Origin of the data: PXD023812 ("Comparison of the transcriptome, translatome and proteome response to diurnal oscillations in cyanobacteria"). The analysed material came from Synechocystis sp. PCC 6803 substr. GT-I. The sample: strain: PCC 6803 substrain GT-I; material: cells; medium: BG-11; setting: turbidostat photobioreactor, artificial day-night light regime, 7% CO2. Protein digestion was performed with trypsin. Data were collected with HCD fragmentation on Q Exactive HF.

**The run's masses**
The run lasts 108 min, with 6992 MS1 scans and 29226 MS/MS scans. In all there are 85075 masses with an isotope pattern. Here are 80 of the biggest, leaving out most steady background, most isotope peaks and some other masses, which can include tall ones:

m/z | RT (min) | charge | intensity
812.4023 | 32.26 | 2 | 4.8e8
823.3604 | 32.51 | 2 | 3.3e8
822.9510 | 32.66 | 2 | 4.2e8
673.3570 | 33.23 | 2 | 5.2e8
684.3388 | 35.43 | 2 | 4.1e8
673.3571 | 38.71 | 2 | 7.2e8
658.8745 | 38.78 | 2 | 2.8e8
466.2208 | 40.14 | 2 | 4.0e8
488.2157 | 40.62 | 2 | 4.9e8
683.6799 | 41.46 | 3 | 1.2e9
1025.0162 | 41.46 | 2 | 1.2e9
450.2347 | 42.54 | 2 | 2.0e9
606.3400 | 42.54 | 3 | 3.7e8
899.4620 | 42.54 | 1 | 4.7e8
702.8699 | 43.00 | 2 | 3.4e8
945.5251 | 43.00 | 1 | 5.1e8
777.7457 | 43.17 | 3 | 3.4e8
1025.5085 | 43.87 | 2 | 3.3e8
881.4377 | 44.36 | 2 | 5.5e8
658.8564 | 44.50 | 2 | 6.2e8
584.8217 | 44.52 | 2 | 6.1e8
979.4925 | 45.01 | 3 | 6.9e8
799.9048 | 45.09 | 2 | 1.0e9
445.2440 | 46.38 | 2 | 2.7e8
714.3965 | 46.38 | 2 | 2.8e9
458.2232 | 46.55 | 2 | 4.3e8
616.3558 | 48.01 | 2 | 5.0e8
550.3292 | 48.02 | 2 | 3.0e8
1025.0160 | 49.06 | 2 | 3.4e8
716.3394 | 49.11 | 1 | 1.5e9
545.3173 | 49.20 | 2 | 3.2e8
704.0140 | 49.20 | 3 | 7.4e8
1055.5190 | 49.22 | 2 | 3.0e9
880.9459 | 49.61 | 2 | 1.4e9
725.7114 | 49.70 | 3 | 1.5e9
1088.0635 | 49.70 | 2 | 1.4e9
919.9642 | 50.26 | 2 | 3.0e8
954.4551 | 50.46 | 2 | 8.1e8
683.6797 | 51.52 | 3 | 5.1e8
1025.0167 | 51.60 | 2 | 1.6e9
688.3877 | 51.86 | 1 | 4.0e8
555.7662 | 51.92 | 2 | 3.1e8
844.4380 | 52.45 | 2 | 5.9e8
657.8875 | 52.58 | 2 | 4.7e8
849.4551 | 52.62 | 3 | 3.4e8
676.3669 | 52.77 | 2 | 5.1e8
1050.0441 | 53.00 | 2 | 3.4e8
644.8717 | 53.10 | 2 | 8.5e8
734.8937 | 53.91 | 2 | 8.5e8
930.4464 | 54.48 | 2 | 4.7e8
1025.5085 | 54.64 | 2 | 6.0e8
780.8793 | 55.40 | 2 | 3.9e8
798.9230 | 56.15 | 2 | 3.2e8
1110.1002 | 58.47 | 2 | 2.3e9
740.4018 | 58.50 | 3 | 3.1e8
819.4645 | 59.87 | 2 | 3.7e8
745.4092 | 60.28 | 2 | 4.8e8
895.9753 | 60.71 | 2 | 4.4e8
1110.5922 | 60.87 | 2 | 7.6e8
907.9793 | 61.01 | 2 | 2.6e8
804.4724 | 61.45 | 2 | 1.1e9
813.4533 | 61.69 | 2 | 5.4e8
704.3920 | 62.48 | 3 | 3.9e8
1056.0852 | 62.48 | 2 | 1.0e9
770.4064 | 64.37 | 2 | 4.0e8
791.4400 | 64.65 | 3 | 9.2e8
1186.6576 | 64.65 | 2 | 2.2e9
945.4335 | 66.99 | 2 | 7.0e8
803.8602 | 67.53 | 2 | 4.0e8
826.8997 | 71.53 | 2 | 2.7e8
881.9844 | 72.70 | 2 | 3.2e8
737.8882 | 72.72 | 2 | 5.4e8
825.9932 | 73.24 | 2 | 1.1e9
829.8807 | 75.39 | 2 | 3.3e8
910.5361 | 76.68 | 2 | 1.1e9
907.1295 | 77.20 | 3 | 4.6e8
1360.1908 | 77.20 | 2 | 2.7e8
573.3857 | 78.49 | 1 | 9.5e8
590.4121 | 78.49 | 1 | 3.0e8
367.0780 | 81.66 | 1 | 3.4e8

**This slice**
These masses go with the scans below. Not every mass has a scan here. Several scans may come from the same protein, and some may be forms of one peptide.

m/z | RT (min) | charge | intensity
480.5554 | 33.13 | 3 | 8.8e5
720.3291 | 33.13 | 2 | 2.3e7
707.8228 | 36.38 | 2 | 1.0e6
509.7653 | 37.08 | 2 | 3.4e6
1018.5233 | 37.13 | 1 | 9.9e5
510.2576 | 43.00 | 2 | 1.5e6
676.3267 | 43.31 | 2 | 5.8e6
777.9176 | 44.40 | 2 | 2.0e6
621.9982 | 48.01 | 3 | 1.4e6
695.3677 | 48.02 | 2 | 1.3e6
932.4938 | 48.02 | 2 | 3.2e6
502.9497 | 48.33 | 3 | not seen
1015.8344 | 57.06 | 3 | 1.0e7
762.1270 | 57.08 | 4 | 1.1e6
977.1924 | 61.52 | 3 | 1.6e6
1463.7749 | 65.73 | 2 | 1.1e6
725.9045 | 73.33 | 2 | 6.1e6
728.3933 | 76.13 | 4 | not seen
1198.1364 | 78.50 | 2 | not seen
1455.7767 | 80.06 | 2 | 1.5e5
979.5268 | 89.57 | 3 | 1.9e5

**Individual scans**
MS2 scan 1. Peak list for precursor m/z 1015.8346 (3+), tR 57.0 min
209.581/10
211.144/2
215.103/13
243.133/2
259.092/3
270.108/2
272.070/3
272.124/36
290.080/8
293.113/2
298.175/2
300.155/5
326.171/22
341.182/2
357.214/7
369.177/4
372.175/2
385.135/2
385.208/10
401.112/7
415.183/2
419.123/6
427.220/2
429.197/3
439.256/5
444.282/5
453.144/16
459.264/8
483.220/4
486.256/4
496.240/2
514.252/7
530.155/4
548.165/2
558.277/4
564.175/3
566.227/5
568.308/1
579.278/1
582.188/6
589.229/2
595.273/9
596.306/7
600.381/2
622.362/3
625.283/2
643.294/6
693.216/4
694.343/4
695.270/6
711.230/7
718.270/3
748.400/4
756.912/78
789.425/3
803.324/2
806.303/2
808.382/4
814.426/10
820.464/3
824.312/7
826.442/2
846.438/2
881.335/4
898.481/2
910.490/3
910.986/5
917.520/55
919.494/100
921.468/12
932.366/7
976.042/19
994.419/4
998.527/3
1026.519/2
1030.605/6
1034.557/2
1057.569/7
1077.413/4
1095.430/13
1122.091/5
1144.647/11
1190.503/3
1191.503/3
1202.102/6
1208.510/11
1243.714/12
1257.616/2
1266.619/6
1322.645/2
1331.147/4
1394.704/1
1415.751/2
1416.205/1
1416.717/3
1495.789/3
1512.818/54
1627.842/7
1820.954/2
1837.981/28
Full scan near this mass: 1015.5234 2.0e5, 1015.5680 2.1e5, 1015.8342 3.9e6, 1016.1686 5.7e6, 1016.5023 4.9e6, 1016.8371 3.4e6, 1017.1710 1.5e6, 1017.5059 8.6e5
Best candidate: DVGLEEC[Carbamidomethyl]EYIPLDPGDVNLPGYRPTVK, secure
Source protein: Acetolactate synthase (ilvG, P73913)
Annotation:
ion	m/z
int IP	211.144
b2	215.103
int LE	243.133
int EE	259.092
int DPG	270.108
int EC[Carbamidomethyl]-H2O	272.070
b3	272.124
int EC[Carbamidomethyl]	290.080
int EY	293.113
int PTV	298.175
int GLE	300.155
int PLD	326.171
a4	357.214
int PGDV	369.177
int LEE	372.175
int DPGD	385.135
b4	385.208
int EEC[Carbamidomethyl]-H2O	401.112
int EEC[Carbamidomethyl]	419.123
int GLEE	429.197
int IPLD	439.256
y4	444.282
int C[Carbamidomethyl]EY	453.144
y8^2	459.264
int PGDVN	483.220
a5	486.256
b5-H2O	496.240
b5	514.252
int EEC[Carbamidomethyl]E	548.165
int C[Carbamidomethyl]EYI	566.227
int EC[Carbamidomethyl]EY	582.188
int PLDPGD	595.273
int PGDVNL	596.306
y5	600.381
y11^2	622.362
b6-H2O	625.283
b6	643.294
y14-NH3^2	748.400
y14^2	756.912
b7	803.324
y15^2	814.426
y7	820.464
y17-H2O^2	910.490
y17-NH3^2	910.986
y8	917.520
y17^2	919.494
b8	932.366
y18^2	976.042
y9	1030.605
y19^2	1057.569
b9-H2O	1077.413
b9	1095.430
y20^2	1122.091
y10	1144.647
b10-H2O	1190.503
b10-H2O 13C	1191.503
y21^2	1202.102
b10	1208.510
y11	1243.714
y22-H2O^2	1257.616
y22^2	1266.619
y23-NH3^2	1322.645
y23^2	1331.147
y25^2	1416.205
y25^2 13C	1416.717
y14-NH3	1495.789
y14	1512.818
y15	1627.842
y17-NH3	1820.954
y17	1837.981

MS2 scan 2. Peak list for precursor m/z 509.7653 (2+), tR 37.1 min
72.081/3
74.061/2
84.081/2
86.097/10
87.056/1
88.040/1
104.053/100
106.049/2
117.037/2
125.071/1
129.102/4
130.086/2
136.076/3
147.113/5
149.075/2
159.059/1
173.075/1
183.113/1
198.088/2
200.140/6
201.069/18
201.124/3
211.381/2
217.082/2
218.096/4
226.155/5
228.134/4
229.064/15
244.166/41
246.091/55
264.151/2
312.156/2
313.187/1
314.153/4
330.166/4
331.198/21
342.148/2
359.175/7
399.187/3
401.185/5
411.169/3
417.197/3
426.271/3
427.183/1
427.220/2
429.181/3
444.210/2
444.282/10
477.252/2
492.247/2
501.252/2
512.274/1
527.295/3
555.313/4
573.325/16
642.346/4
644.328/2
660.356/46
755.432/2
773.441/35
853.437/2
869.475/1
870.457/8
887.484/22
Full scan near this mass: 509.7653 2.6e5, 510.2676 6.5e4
Best candidate: MNLSELSPK, secure
Source protein: Large ribosomal subunit protein uL15 (rplO, P73303)
Annotation:
ion	m/z
imm. K-NH3	84.081
imm. L/I	86.097
imm. N	87.056
imm. M	104.053
y1-H2O	129.102
y1-NH3	130.086
y1	147.113
int LS-H2O	183.113
int NL-CO	200.140
int LS	201.124
int SE	217.082
a2	218.096
y2-H2O	226.155
int NL	228.134
b2-NH3	229.064
y2	244.166
b2	246.091
int LSE-H2O	312.156
y3-H2O	313.187
int LSE	330.166
y3	331.198
b3-NH3	342.148
b3	359.175
int SELS	417.197
y4-H2O	426.271
int ELSP	427.220
b4-NH3	429.181
int NLSE	444.210
y4	444.282
precursor-NH3^2	501.252
y5-H2O	555.313
y5	573.325
y6-H2O	642.346
y6	660.356
y7-H2O	755.432
y7	773.441
y8-H2O	869.475
y8-NH3	870.457
y8	887.484

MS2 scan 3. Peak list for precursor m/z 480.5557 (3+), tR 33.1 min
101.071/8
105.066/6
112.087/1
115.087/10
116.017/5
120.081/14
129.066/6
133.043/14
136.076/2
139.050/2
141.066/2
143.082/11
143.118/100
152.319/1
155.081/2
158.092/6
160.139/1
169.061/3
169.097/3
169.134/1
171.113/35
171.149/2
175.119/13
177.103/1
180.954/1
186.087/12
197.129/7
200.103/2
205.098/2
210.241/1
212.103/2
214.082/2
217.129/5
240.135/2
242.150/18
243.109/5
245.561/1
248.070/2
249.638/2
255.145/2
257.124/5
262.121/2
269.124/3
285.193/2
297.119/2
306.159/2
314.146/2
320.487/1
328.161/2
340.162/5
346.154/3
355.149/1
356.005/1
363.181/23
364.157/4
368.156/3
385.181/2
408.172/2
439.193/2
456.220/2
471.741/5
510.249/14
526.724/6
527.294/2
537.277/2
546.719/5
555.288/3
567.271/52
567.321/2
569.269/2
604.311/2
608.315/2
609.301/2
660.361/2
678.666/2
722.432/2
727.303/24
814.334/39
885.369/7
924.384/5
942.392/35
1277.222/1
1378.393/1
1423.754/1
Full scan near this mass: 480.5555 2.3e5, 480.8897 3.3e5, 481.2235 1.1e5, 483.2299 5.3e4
Best candidate: GIAAGQGASC[Carbamidomethyl]GFGMR, secure
Source protein: Large ribosomal subunit protein uL15 (rplO, P73303)
Annotation:
ion	m/z
imm. Q	101.071
imm. R-NH3	112.087
int AA-CO	115.087
imm. F	120.081
int AG	129.066
imm. C(cam)	133.043
int AA	143.082
a2	143.118
y1-NH3	158.092
b2	171.113
y1	175.119
int GF-CO	177.103
int GQ	186.087
int AAG	200.103
int GF	205.098
b3	242.150
int GQG	243.109
int SC[Carbamidomethyl]	248.070
int AGQ	257.124
int GFG	262.121
y2	306.159
int AGQG	314.146
int AAGQ	328.161
y3-NH3	346.154
y3	363.181
y6^2	364.157
y4	510.249
y10-H2O^2	526.724
a7	527.294
b7-H2O	537.277
b7	555.288
y5	567.271
b8-H2O	608.315
b8-NH3	609.301
y6	727.303
y7	814.334
y8	885.369
y9-H2O	924.384
y9	942.392

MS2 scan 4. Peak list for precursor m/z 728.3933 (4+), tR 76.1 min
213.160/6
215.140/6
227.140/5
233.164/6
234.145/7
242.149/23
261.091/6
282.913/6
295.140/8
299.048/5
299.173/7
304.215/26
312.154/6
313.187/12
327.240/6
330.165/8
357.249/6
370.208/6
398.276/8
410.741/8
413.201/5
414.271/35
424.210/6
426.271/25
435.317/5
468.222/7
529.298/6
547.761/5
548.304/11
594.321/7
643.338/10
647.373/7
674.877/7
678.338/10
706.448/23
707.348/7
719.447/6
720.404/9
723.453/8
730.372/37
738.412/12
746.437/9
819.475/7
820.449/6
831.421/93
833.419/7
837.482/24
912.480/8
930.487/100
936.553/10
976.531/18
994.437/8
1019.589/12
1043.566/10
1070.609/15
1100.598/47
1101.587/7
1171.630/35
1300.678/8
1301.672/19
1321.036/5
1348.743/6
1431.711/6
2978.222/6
Best candidate: LAGLAPNTVVTLESLMEAGIVTSNDGPLK, secure
Source protein: Large ribosomal subunit protein uL15 (rplO, P73303)
Annotation:
ion	m/z
int IV	213.160
int TL	215.140
b3	242.149
int ME	261.091
int LES-H2O	312.154
int AGLA	313.187
int LES	330.165
y3	357.249
a5	398.276
y4	414.271
b5	426.271
y5	529.298
y6	643.338
y14-H2O^2	707.348
b8-H2O	720.404
y7	730.372
b8	738.412
b9-H2O	819.475
b9-NH3	820.449
y8	831.421
b9	837.482
y9-H2O	912.480
y9	930.487
b10	936.553
b11-H2O	1019.589
y10	1043.566
y11	1100.598
y12	1171.630
y13	1300.678
b14-H2O	1348.743
y14	1431.711

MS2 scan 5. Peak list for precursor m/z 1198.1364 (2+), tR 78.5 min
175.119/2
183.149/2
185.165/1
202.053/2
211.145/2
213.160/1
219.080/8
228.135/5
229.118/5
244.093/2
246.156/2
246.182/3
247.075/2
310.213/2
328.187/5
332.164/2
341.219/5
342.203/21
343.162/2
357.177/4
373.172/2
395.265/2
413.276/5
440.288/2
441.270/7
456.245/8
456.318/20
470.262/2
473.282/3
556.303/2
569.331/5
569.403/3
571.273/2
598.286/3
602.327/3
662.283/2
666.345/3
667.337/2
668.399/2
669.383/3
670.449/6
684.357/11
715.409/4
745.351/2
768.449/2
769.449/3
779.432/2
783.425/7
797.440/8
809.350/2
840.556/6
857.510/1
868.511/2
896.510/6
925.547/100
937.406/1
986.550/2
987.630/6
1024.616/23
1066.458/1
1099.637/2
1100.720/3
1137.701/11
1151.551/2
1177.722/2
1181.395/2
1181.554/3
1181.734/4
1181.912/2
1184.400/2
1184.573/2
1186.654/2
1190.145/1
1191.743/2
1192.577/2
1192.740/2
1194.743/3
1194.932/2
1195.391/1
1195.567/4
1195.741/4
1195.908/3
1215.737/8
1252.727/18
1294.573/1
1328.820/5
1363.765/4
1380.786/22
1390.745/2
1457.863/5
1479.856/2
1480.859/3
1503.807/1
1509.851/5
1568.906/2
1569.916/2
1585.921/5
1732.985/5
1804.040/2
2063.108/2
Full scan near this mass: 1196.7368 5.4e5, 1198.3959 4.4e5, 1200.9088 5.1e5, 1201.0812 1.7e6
Best candidate: AM[Oxidation]IGSDAFQEIDIFGITLPIVK at M+1, secure
Source protein: Acetolactate synthase (ilvG, P73913)
Annotation:
ion	m/z
b2	219.080
y2	246.182
b3	332.164
y4	456.318
y5	569.403
b7-CH4SO	598.286
b7	662.283
y6	670.449
b8-CH4SO	745.351
b8	809.350
y8	840.556
b9	937.406
y9	987.630
b10	1066.458
y11	1215.737
b12	1294.573
y12	1328.820
y13	1457.863
y14-NH3	1568.906
y14-NH3 13C	1569.916
y14	1585.921
y15	1732.985
y16	1804.040
y19	2063.108

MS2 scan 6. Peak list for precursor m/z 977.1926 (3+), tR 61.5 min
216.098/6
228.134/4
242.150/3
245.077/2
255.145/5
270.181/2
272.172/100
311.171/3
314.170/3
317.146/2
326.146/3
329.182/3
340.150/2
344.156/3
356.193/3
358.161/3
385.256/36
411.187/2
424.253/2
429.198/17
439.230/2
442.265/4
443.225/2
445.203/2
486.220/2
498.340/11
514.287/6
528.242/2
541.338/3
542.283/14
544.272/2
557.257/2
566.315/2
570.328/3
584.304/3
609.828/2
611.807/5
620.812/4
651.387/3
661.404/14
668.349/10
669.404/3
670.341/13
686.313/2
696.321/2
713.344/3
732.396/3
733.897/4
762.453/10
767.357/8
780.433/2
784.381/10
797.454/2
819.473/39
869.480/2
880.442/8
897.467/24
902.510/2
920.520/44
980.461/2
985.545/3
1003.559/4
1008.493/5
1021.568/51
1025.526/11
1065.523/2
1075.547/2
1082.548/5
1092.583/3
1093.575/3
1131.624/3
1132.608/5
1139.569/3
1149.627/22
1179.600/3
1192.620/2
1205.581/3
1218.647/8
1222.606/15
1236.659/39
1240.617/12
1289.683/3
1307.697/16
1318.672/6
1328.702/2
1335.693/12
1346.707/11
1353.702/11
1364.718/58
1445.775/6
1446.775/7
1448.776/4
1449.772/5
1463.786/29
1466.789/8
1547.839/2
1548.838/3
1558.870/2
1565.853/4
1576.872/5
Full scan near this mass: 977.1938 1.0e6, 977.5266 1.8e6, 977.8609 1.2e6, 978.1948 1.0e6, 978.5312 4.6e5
Best candidate: AIEDLQNLQGGTLIVGASQTTGTYLLPR, secure
Source protein: Probable RuBisCO transcriptional regulator (rbcR, P73123)
Annotation:
ion	m/z
int SQ	216.098
int NL	228.134
int LQ	242.150
int ED	245.077
y2-NH3	255.145
int IVG	270.181
y2	272.172
b3	314.170
int SQT	317.146
int GGTL	329.182
int IED-H2O	340.150
int QGGT	344.156
int LQN	356.193
int IED	358.161
y3	385.256
b4-H2O	411.187
b4	429.198
int EDLQ	486.220
y4	498.340
a5	514.287
b5	542.283
y10-H2O^2	566.315
y11-H2O^2	609.828
y5	661.404
b6	670.341
y14^2	732.396
y6	762.453
b7-NH3	767.357
y15-NH3^2	780.433
b7	784.381
y7	819.473
b8-NH3	880.442
b8	897.467
y8-H2O	902.510
y8	920.520
y9-H2O	1003.559
b9-NH3	1008.493
y9	1021.568
b9	1025.526
b10-NH3	1065.523
b10	1082.548
y10-H2O	1131.624
y10-NH3	1132.608
b11	1139.569
y10	1149.627
y11-H2O	1218.647
b12-H2O	1222.606
y11	1236.659
b12	1240.617
y12-H2O	1289.683
y12	1307.697
b13-H2O	1335.693
y13-H2O	1346.707
b13	1353.702
y13	1364.718
y14-H2O	1445.775
y14-H2O 13C	1446.775
b14-H2O	1448.776
b14-NH3	1449.772
y14	1463.786
b14	1466.789
b15-H2O	1547.839
b15-NH3	1548.838
y15-H2O	1558.870
b15	1565.853
y15	1576.872

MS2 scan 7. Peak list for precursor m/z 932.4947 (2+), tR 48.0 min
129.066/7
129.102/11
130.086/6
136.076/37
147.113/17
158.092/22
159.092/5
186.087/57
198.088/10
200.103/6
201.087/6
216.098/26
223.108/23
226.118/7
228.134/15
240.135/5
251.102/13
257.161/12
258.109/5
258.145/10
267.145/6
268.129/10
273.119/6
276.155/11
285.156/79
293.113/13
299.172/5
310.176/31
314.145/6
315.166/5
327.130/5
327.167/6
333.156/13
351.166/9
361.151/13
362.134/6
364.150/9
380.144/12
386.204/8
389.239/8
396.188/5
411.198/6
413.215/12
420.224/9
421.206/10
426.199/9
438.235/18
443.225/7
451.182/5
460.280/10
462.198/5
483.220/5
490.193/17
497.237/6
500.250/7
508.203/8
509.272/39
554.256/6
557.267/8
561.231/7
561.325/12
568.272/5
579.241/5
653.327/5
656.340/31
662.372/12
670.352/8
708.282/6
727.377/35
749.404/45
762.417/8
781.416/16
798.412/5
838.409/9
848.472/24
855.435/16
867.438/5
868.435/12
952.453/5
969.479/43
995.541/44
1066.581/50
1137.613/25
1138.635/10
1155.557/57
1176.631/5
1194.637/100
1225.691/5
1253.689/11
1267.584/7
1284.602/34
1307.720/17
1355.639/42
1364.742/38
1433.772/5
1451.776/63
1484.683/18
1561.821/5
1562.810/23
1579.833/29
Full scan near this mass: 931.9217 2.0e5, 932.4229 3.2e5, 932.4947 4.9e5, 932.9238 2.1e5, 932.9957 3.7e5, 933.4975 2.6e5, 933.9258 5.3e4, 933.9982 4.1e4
Best candidate: NAVQSGLGAAFVSTTAIEK, secure
Source protein: Probable RuBisCO transcriptional regulator (rbcR, P73123)
Annotation:
ion	m/z
y1-H2O	129.102
y1-NH3	130.086
y1	147.113
a2	158.092
b2	186.087
int GAA	200.103
int VQ	228.134
a3	257.161
y2-H2O	258.145
b3-H2O	267.145
b3-NH3	268.129
int QSG	273.119
y2	276.155
b3	285.156
int AVQ	299.172
int VQS	315.166
int AVQS	386.204
y3	389.239
b4-NH3	396.188
b4	413.215
y4	460.280
b5-NH3	483.220
b5	500.250
b6	557.267
y5	561.325
b7-NH3	653.327
y6	662.372
b7	670.352
b8	727.377
y7	749.404
y16-H2O^2	781.416
b9	798.412
y8	848.472
y9	995.541
y10	1066.581
y11	1137.613
y12-H2O	1176.631
y12	1194.637
y13	1307.720
y14	1364.742
y15-H2O	1433.772
y15	1451.776
y16-H2O	1561.821
y16-NH3	1562.810
y16	1579.833
Probably co-isolated: GASYEAEWNQAFAQYK, charge 2, m/z 931.92; its peaks: b2 129.066, b3 216.098, y2 310.176, y3 438.235, b5 508.203, y4 509.272, b6 579.241, y5 656.340, b7 708.282, y7 855.435, y8 969.479, y9 1155.557, y10 1284.602, y11 1355.639, y12 1484.683

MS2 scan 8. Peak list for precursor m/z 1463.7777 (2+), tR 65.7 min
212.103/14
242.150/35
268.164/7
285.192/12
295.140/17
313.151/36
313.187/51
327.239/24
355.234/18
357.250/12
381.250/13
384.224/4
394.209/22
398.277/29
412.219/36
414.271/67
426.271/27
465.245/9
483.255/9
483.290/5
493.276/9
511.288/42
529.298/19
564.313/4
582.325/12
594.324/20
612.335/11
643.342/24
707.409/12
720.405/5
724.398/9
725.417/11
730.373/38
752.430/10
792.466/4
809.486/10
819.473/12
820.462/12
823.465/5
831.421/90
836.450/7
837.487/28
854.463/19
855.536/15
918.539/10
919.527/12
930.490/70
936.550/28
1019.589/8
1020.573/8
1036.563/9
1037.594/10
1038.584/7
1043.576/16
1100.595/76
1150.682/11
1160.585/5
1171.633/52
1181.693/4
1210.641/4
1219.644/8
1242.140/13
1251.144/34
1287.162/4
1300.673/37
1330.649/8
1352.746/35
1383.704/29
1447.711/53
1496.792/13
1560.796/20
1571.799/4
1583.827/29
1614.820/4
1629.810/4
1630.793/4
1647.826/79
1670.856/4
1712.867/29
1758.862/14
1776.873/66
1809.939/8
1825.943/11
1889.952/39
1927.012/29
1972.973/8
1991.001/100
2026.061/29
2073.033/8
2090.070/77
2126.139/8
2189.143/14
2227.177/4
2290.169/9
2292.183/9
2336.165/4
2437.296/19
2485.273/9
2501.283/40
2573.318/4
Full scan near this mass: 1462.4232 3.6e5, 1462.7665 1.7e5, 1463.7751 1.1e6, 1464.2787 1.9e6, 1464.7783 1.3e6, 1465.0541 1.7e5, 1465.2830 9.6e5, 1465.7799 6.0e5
Compared with scan 4, the neutral mass is about 16.00 Da heavier. Recurring here: that scan's y6, y7, y8, y9, y10, y11, y12 and y13. Shifted by that mass: that scan's y14 to 1447.711.
Best candidate: LAGLAPNTVVTLESLM[Oxidation]EAGIVTSNDGPLK, secure
Source protein: Large ribosomal subunit protein uL15 (rplO, P73303)
Annotation:
ion	m/z
int PN	212.103
b3	242.150
int GPL	268.164
int PNT-H2O	295.140
int PNT	313.151
int AGLA	313.187
a4	327.239
b4	355.234
y3	357.250
a5	398.277
int PNTV	412.219
y4	414.271
b5	426.271
y5-H2O	511.288
y5	529.298
int PNTVVT	612.335
y6	643.342
b8-H2O	720.405
y7	730.373
a9	809.486
b9-H2O	819.473
b9-NH3	820.462
y8	831.421
b9	837.487
b10-H2O	918.539
b10-NH3	919.527
y9	930.490
b10	936.550
b11-H2O	1019.589
b11-NH3	1020.573
b11	1037.594
y10	1043.576
y11	1100.595
b12	1150.682
y12	1171.633
y24-H2O^2	1242.140
y24^2	1251.144
y13	1300.673
y14-CH4SO	1383.704
y14	1447.711
y15-CH4SO	1496.792
y15	1560.796
y16-CH4SO	1583.827
y16-H2O	1629.810
y16-NH3	1630.793
y16	1647.826
y17-CH4SO	1712.867
y17-H2O	1758.862
y17	1776.873
b18-NH3	1809.939
y18-CH4SO	1825.943
y18	1889.952
y19-CH4SO	1927.012
y19-H2O	1972.973
y19	1991.001
y20-CH4SO	2026.061
y20-NH3	2073.033
y20	2090.070
y21	2189.143
y22	2290.169
y24-CH4SO	2437.296
y24	2501.283

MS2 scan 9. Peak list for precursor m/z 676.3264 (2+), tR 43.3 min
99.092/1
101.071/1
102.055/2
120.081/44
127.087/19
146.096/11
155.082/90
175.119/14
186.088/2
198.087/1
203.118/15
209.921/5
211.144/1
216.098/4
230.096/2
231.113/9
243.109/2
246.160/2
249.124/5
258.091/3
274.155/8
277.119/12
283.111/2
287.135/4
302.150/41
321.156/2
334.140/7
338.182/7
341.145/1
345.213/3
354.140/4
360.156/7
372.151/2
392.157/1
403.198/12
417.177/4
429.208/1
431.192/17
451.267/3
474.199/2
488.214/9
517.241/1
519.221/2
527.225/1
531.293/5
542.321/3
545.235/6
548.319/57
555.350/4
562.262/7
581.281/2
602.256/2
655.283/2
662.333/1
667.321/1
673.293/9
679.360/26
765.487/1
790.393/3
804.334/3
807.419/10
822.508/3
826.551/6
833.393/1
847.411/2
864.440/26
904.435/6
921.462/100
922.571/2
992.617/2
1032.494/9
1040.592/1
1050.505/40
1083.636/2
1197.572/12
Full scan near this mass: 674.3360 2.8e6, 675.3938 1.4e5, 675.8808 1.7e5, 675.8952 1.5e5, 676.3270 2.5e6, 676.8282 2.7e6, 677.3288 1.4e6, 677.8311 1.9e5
Best candidate: [Delta:H(2)C(2)]-AGFEGGQMPLYR, probable
Source protein: Large ribosomal subunit protein uL15 (rplO, P73303)
Annotation:
ion	m/z
imm. Q	101.071
imm. E	102.055
imm. F	120.081
a2	127.087
b2	155.082
y1	175.119
int GQ	186.088
int PL	211.144
int GGQ	243.109
int FE-CO	249.124
a3	274.155
int FE	277.119
b3	302.150
y2-NH3	321.156
int GFE	334.140
y2	338.182
int EGGQ	372.151
a4	403.198
b4	431.192
y3	451.267
b5	488.214
y9-NH3^2	517.241
b6-H2O	527.225
y4-NH3	531.293
b6	545.235
y4	548.319
b7-H2O	655.283
y5-NH3	662.333
precursor-H2O^2	667.321
b7	673.293
y5	679.360
y6-NH3	790.393
b8	804.334
y6	807.419
y7-NH3	847.411
y7	864.440
y8-NH3	904.435
y8	921.462
y9-H2O	1032.494
y9	1050.505
y10	1197.572

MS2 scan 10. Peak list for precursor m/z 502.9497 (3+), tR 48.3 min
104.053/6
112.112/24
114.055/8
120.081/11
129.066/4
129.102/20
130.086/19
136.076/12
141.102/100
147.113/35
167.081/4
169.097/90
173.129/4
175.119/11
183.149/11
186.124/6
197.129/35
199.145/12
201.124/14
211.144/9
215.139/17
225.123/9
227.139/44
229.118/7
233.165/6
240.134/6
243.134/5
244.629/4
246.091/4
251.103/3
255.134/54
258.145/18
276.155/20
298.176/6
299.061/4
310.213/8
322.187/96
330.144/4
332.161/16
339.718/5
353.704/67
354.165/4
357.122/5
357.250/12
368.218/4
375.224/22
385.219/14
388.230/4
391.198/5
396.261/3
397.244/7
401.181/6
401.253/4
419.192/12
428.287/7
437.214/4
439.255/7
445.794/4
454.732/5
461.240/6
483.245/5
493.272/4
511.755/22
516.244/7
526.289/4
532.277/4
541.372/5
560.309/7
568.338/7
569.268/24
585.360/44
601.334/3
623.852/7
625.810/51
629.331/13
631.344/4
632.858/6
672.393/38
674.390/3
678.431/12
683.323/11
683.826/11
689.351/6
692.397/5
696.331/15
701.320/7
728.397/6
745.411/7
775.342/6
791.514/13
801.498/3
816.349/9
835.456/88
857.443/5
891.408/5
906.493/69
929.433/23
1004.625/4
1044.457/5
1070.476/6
Best candidate: ELEMNVLHIAPIK, probable
Source protein: Probable RuBisCO transcriptional regulator (rbcR, P73123)
Annotation:
ion	m/z
imm. M	104.053
y1-H2O	129.102
y1-NH3	130.086
y1	147.113
a2	215.139
b2-H2O	225.123
b2	243.134
y6^2	339.718
b3-H2O	354.165
y3	357.250
y7^2	396.261
y4	428.287
y8^2	445.794
y5	541.372
y10^2	568.338
y11-H2O^2	623.852
y11^2	632.858
y6	678.431
y7	791.514
y9	1004.625

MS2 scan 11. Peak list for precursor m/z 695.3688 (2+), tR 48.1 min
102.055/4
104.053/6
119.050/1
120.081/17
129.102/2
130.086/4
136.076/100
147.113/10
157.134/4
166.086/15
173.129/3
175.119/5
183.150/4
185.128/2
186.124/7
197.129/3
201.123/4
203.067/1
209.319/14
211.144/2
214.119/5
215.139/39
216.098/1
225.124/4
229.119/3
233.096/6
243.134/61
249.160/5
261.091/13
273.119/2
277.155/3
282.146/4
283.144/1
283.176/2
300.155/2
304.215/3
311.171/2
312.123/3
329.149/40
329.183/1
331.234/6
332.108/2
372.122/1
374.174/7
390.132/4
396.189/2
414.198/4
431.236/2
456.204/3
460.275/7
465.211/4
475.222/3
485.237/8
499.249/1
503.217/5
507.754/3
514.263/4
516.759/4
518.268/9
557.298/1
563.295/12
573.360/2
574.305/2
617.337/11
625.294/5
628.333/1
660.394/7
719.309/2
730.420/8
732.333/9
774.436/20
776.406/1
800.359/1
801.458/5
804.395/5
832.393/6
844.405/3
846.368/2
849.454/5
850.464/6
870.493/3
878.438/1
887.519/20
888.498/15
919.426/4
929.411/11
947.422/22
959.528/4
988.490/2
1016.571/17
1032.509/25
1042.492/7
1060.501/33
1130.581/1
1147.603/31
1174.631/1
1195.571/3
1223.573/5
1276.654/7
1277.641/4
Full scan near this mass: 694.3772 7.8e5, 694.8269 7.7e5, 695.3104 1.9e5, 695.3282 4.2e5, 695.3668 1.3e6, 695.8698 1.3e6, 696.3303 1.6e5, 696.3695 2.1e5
Best candidate: IEMELNSIEAIK, secure
Source protein: Probable RuBisCO transcriptional regulator (rbcR, P73123)
Annotation:
ion	m/z
imm. E	102.055
imm. M	104.053
y1-H2O	129.102
y1-NH3	130.086
y1	147.113
a2	215.139
b2-H2O	225.124
b2	243.134
y3	331.234
int EME-H2O	372.122
b3	374.174
int EME	390.132
y4	460.275
a4	475.222
b4	503.217
y5	573.360
y10^2	574.305
y6	660.394
y7	774.436
y8-NH3	870.493
y8	887.519
y9	1016.571
y10-NH3	1130.581
y10	1147.603
y11	1276.654

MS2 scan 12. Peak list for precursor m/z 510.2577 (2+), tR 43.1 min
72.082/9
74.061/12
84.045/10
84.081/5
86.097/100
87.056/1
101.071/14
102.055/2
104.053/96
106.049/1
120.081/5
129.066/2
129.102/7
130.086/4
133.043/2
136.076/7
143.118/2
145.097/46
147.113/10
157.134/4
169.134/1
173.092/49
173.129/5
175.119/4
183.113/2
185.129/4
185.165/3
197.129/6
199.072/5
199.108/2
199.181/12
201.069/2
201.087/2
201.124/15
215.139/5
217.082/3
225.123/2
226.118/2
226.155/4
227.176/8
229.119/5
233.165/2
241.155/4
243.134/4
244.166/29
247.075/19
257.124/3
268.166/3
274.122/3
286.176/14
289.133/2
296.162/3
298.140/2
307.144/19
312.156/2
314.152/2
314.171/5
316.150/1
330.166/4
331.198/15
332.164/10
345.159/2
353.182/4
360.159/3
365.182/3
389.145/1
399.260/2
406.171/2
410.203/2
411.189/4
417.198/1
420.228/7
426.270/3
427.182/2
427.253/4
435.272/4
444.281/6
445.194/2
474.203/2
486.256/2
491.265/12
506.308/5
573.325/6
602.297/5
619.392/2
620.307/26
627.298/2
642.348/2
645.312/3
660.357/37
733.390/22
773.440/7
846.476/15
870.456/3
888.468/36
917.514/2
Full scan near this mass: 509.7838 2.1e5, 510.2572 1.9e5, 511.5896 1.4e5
Compared with scan 2, this peptide measures about 0.98 Da heavier. Shared peaks include that scan's y1, y2, y3, y4, y5, y6 and y7. Shifted by that mass: that scan's b2 to 247.075, b3 to 360.159, y8 to 888.468.
Best candidate: MN[Deamidated]LSELSPK, secure
Source protein: Large ribosomal subunit protein uL15 (rplO, P73303)
Annotation:
ion	m/z
imm. E-H2O	84.045
imm. K-NH3	84.081
imm. L/I	86.097
imm. E	102.055
imm. M	104.053
y1-H2O	129.102
y1-NH3	130.086
y1	147.113
int LS-CO	173.129
int LS-H2O	183.113
int SE-H2O	199.072
int LS	201.124
int EL-CO	215.139
int SE	217.082
int EL-H2O	225.123
y2-H2O	226.155
int N[Deamidated]L	229.119
int EL	243.134
y2	244.166
b2	247.075
int N[Deamidated]LS-H2O	298.140
int LSE-H2O	312.156
y3-NH3	314.171
int N[Deamidated]LS	316.150
int LSE	330.166
y3	331.198
a3	332.164
b3	360.159
int SELS	417.198
y4-H2O	426.270
y4-NH3	427.253
y4	444.281
int N[Deamidated]LSE	445.194
y5	573.325
y6-H2O	642.348
y6	660.357
y7	773.440
y8-H2O	870.456
y8	888.468

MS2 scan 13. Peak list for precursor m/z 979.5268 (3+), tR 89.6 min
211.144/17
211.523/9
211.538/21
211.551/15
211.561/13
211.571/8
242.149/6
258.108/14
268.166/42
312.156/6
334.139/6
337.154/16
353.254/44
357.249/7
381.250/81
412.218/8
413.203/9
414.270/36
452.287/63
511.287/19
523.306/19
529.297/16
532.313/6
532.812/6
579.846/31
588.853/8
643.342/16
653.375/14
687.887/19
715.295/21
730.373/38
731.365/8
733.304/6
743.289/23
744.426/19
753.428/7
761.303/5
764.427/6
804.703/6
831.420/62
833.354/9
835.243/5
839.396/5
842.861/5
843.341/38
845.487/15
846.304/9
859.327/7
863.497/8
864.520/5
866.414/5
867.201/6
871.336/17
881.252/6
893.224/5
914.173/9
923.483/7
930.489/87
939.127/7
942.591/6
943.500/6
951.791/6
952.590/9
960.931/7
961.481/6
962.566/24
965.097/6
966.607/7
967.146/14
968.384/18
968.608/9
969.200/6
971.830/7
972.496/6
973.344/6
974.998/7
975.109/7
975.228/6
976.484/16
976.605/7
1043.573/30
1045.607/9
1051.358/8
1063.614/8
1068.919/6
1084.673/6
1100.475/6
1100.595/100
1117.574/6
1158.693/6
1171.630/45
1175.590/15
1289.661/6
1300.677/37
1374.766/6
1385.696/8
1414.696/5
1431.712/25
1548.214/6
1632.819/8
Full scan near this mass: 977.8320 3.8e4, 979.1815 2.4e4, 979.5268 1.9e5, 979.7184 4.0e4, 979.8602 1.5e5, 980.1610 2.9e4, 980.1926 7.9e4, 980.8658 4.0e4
Relative to scan 4, the neutral mass is about 26.01 Da heavier. Recurring here: that scan's y7, y8, y9, y10, y11, y12, y13 and y14. Shifted by that mass: scan 4's b3 to 268.166, b5 to 452.287, b8 to 764.427, b9 to 863.497, b10 to 962.566.
Best candidate: [Delta:H(2)C(2)]-LAGLAPNTVVTLESLMEAGIVTSNDGPLK, probable
Source protein: Large ribosomal subunit protein uL15 (rplO, P73303)
Annotation:
ion	m/z
b2	211.144
int AGL	242.149
int EAG	258.108
b3	268.166
a4	353.254
y3	357.249
b4	381.250
int PNTV	412.218
y4	414.270
b5	452.287
y5-H2O	511.287
y5	529.297
y6	643.342
y7	730.373
b8	764.427
y8	831.420
b9-H2O	845.487
b9	863.497
y9	930.489
b10	962.566
y10	1043.573
b11-H2O	1045.607
b11	1063.614
y11	1100.595
b12-H2O	1158.693
y12	1171.630
y13	1300.677
b14-H2O	1374.766
y14-NH3	1414.696
y14	1431.712

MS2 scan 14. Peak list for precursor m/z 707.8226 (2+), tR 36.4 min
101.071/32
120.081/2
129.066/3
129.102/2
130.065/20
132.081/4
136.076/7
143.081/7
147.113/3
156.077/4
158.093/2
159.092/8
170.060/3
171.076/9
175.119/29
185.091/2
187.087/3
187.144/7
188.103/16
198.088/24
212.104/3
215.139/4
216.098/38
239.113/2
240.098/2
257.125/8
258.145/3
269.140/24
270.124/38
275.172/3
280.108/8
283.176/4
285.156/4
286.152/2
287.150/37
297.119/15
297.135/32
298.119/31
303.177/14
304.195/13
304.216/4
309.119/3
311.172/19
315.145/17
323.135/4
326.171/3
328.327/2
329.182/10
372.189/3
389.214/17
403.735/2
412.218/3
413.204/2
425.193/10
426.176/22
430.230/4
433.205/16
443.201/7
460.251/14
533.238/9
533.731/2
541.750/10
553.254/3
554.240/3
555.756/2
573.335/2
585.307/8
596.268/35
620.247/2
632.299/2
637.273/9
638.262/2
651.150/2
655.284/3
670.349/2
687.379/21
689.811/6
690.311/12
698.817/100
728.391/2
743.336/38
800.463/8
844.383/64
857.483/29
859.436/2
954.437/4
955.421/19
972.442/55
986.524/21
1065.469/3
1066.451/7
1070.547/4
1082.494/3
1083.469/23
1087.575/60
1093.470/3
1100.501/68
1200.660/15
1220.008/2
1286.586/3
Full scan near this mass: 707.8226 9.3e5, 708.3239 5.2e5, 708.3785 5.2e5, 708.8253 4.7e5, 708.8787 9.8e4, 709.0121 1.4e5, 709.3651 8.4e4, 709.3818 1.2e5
Best candidate: QWQQTFYEER, secure
Source protein: Acetolactate synthase (ilvG, P73913)
Annotation:
ion	m/z
a1	101.071
imm. F	120.081
imm. Y	136.076
y1-NH3	158.093
imm. W	159.092
y1	175.119
int QQ	257.125
y2-H2O	286.152
a2	287.150
b2-H2O	297.135
b2-NH3	298.119
b2	315.145
b3-H2O	425.193
b3-NH3	426.176
y3	433.205
b3	443.201
y8-H2O^2	541.750
b4-H2O	553.254
b4-NH3	554.240
y4	596.268
b5-NH3	655.284
precursor-H2O^2	698.817
y5	743.336
y6	844.383
y7-H2O	954.437
y7-NH3	955.421
y7	972.442
y8-H2O	1082.494
y8-NH3	1083.469
b8-H2O	1093.470
y8	1100.501
y9	1286.586
Probably co-isolated: NTITEGINLANQK, charge 2, m/z 708.38; its peaks: y1 147.113, b2 216.098, y2 275.172, b3 329.182, y3 389.214, b4 430.230, y4 460.251, y5 573.335, y6 687.379, y7 800.463, y8 857.483, y9 986.524, y10 1087.575, y11 1200.660

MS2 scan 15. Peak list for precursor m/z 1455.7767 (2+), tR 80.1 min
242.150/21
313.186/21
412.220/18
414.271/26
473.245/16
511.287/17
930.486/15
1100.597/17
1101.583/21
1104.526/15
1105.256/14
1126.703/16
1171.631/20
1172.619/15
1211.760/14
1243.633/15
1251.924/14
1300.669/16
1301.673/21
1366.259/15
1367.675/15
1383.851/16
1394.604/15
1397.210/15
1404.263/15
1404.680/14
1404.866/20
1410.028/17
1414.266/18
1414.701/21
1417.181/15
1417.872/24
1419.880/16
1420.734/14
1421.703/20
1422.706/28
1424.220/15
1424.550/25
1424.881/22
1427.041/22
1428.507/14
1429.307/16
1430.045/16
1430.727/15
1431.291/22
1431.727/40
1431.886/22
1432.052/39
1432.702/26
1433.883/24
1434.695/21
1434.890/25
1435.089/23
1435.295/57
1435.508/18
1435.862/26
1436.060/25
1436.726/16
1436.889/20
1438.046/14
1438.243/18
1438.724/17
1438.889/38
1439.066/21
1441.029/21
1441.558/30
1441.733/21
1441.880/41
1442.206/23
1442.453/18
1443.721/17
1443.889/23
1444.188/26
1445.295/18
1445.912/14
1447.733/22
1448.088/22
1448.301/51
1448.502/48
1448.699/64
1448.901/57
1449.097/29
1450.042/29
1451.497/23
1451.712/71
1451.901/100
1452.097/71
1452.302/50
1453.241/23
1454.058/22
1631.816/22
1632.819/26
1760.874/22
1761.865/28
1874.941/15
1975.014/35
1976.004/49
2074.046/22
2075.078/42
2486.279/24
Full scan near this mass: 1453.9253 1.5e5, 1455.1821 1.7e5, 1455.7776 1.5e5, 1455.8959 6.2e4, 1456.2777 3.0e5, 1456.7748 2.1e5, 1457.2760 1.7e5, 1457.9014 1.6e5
Same neutral mass as scan 4, in a different charge state, but 4 min later. Recurring here: that scan's b3, y4, y9, y11, y12, y13 and y14.
Best candidate: LAGLAPNTVVTLESLMEAGIVTSNDGPLK, probable
Source protein: Large ribosomal subunit protein uL15 (rplO, P73303)
Annotation:
ion	m/z
b3	242.150
y4	414.271
y5-H2O	511.287
y9	930.486
y11	1100.597
y12	1171.631
y13	1300.669
y13 13C	1301.673
y14-NH3	1414.701
y14	1431.727
y16	1631.816
y16 13C	1632.819
y17	1760.874
y17 13C	1761.865
y19	1975.014
y19 13C	1976.004
y20	2074.046

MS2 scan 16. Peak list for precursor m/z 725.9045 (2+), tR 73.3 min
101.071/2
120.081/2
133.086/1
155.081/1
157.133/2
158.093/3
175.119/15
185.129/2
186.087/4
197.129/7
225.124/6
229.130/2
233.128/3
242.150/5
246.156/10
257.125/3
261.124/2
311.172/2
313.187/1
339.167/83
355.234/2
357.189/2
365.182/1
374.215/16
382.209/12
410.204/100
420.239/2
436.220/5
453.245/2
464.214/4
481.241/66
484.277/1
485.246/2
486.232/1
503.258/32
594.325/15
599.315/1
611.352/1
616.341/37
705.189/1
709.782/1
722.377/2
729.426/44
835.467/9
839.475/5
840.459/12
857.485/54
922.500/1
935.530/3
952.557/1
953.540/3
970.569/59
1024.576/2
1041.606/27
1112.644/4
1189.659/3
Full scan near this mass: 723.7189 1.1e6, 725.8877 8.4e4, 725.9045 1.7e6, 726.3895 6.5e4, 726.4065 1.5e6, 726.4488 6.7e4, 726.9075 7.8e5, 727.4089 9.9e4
Best candidate: [Gln->pyro-Glu]-QINAALQLLEQAR, secure
Source protein: Acetolactate synthase (ilvG, P73913)
Annotation:
ion	m/z
imm. Q	101.071
int AL-CO	157.133
y1-NH3	158.093
y1	175.119
int AL	185.129
int NA	186.087
a2	197.129
b2	225.124
y2-NH3	229.130
int LQ	242.150
y2	246.156
int NAA	257.125
a3	311.172
int ALQ	313.187
b3	339.167
int LQL	355.234
y3-NH3	357.189
y3	374.215
a4	382.209
b4	410.204
y7-H2O^2	420.239
a5	453.245
b5-NH3	464.214
b5	481.241
int QLLE	484.277
y4-H2O	485.246
y4-NH3	486.232
y4	503.258
b6	594.325
y5-NH3	599.315
y5	616.341
b7	722.377
y6	729.426
b8	835.467
y7-H2O	839.475
y7-NH3	840.459
y7	857.485
y8-H2O	952.557
y8-NH3	953.540
y8	970.569
y9-NH3	1024.576
y9	1041.606
y10	1112.644

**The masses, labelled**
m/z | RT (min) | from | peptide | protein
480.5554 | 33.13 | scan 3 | GIAAGQGASC[Carbamidomethyl]GFGMR | rplO
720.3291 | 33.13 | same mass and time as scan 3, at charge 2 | GIAAGQGASC[Carbamidomethyl]GFGMR | rplO
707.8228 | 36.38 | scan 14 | QWQQTFYEER | ilvG
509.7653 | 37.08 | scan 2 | MNLSELSPK | rplO
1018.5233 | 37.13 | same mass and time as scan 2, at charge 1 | MNLSELSPK | rplO
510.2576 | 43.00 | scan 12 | MN[Deamidated]LSELSPK | rplO
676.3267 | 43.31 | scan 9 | [Delta:H(2)C(2)]-AGFEGGQMPLYR | rplO
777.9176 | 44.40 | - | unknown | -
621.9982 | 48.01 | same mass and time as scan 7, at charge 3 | NAVQSGLGAAFVSTTAIEK | rbcR
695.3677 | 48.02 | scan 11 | IEMELNSIEAIK | rbcR
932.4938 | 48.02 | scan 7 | NAVQSGLGAAFVSTTAIEK | rbcR
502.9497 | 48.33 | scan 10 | ELEMNVLHIAPIK | rbcR
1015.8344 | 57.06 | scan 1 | DVGLEEC[Carbamidomethyl]EYIPLDPGDVNLPGYRPTVK | ilvG
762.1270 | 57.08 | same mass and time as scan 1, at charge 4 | DVGLEEC[Carbamidomethyl]EYIPLDPGDVNLPGYRPTVK | ilvG
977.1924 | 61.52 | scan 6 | AIEDLQNLQGGTLIVGASQTTGTYLLPR | rbcR
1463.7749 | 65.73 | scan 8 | LAGLAPNTVVTLESLM[Oxidation]EAGIVTSNDGPLK | rplO
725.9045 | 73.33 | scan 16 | [Gln->pyro-Glu]-QINAALQLLEQAR | ilvG
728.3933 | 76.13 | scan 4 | LAGLAPNTVVTLESLMEAGIVTSNDGPLK | rplO
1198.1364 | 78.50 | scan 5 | AM[Oxidation]IGSDAFQEIDIFGITLPIVK at M+1 | ilvG
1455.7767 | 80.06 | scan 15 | LAGLAPNTVVTLESLMEAGIVTSNDGPLK | rplO
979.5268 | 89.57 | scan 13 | [Delta:H(2)C(2)]-LAGLAPNTVVTLESLMEAGIVTSNDGPLK | rplO

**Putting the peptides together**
- Scans 1, 5, 14 and 16: 4 peptides of Acetolactate synthase (ilvG, P73913). These scans cover residues 126-147, 184-210, 215-227 and 501-510 of its 621 residues.
- Scans 2, 3, 4, 8, 9, 12, 13 and 15: 4 peptides of Large ribosomal subunit protein uL15 (rplO, P73303). These scans cover residues 1-9, 22-36, 48-59 and 83-111 of its 147 residues.
- Scans 6, 7, 10 and 11: 4 peptides of Probable RuBisCO transcriptional regulator (rbcR, P73123). These scans cover residues 86-113 and 228-271 of its 345 residues.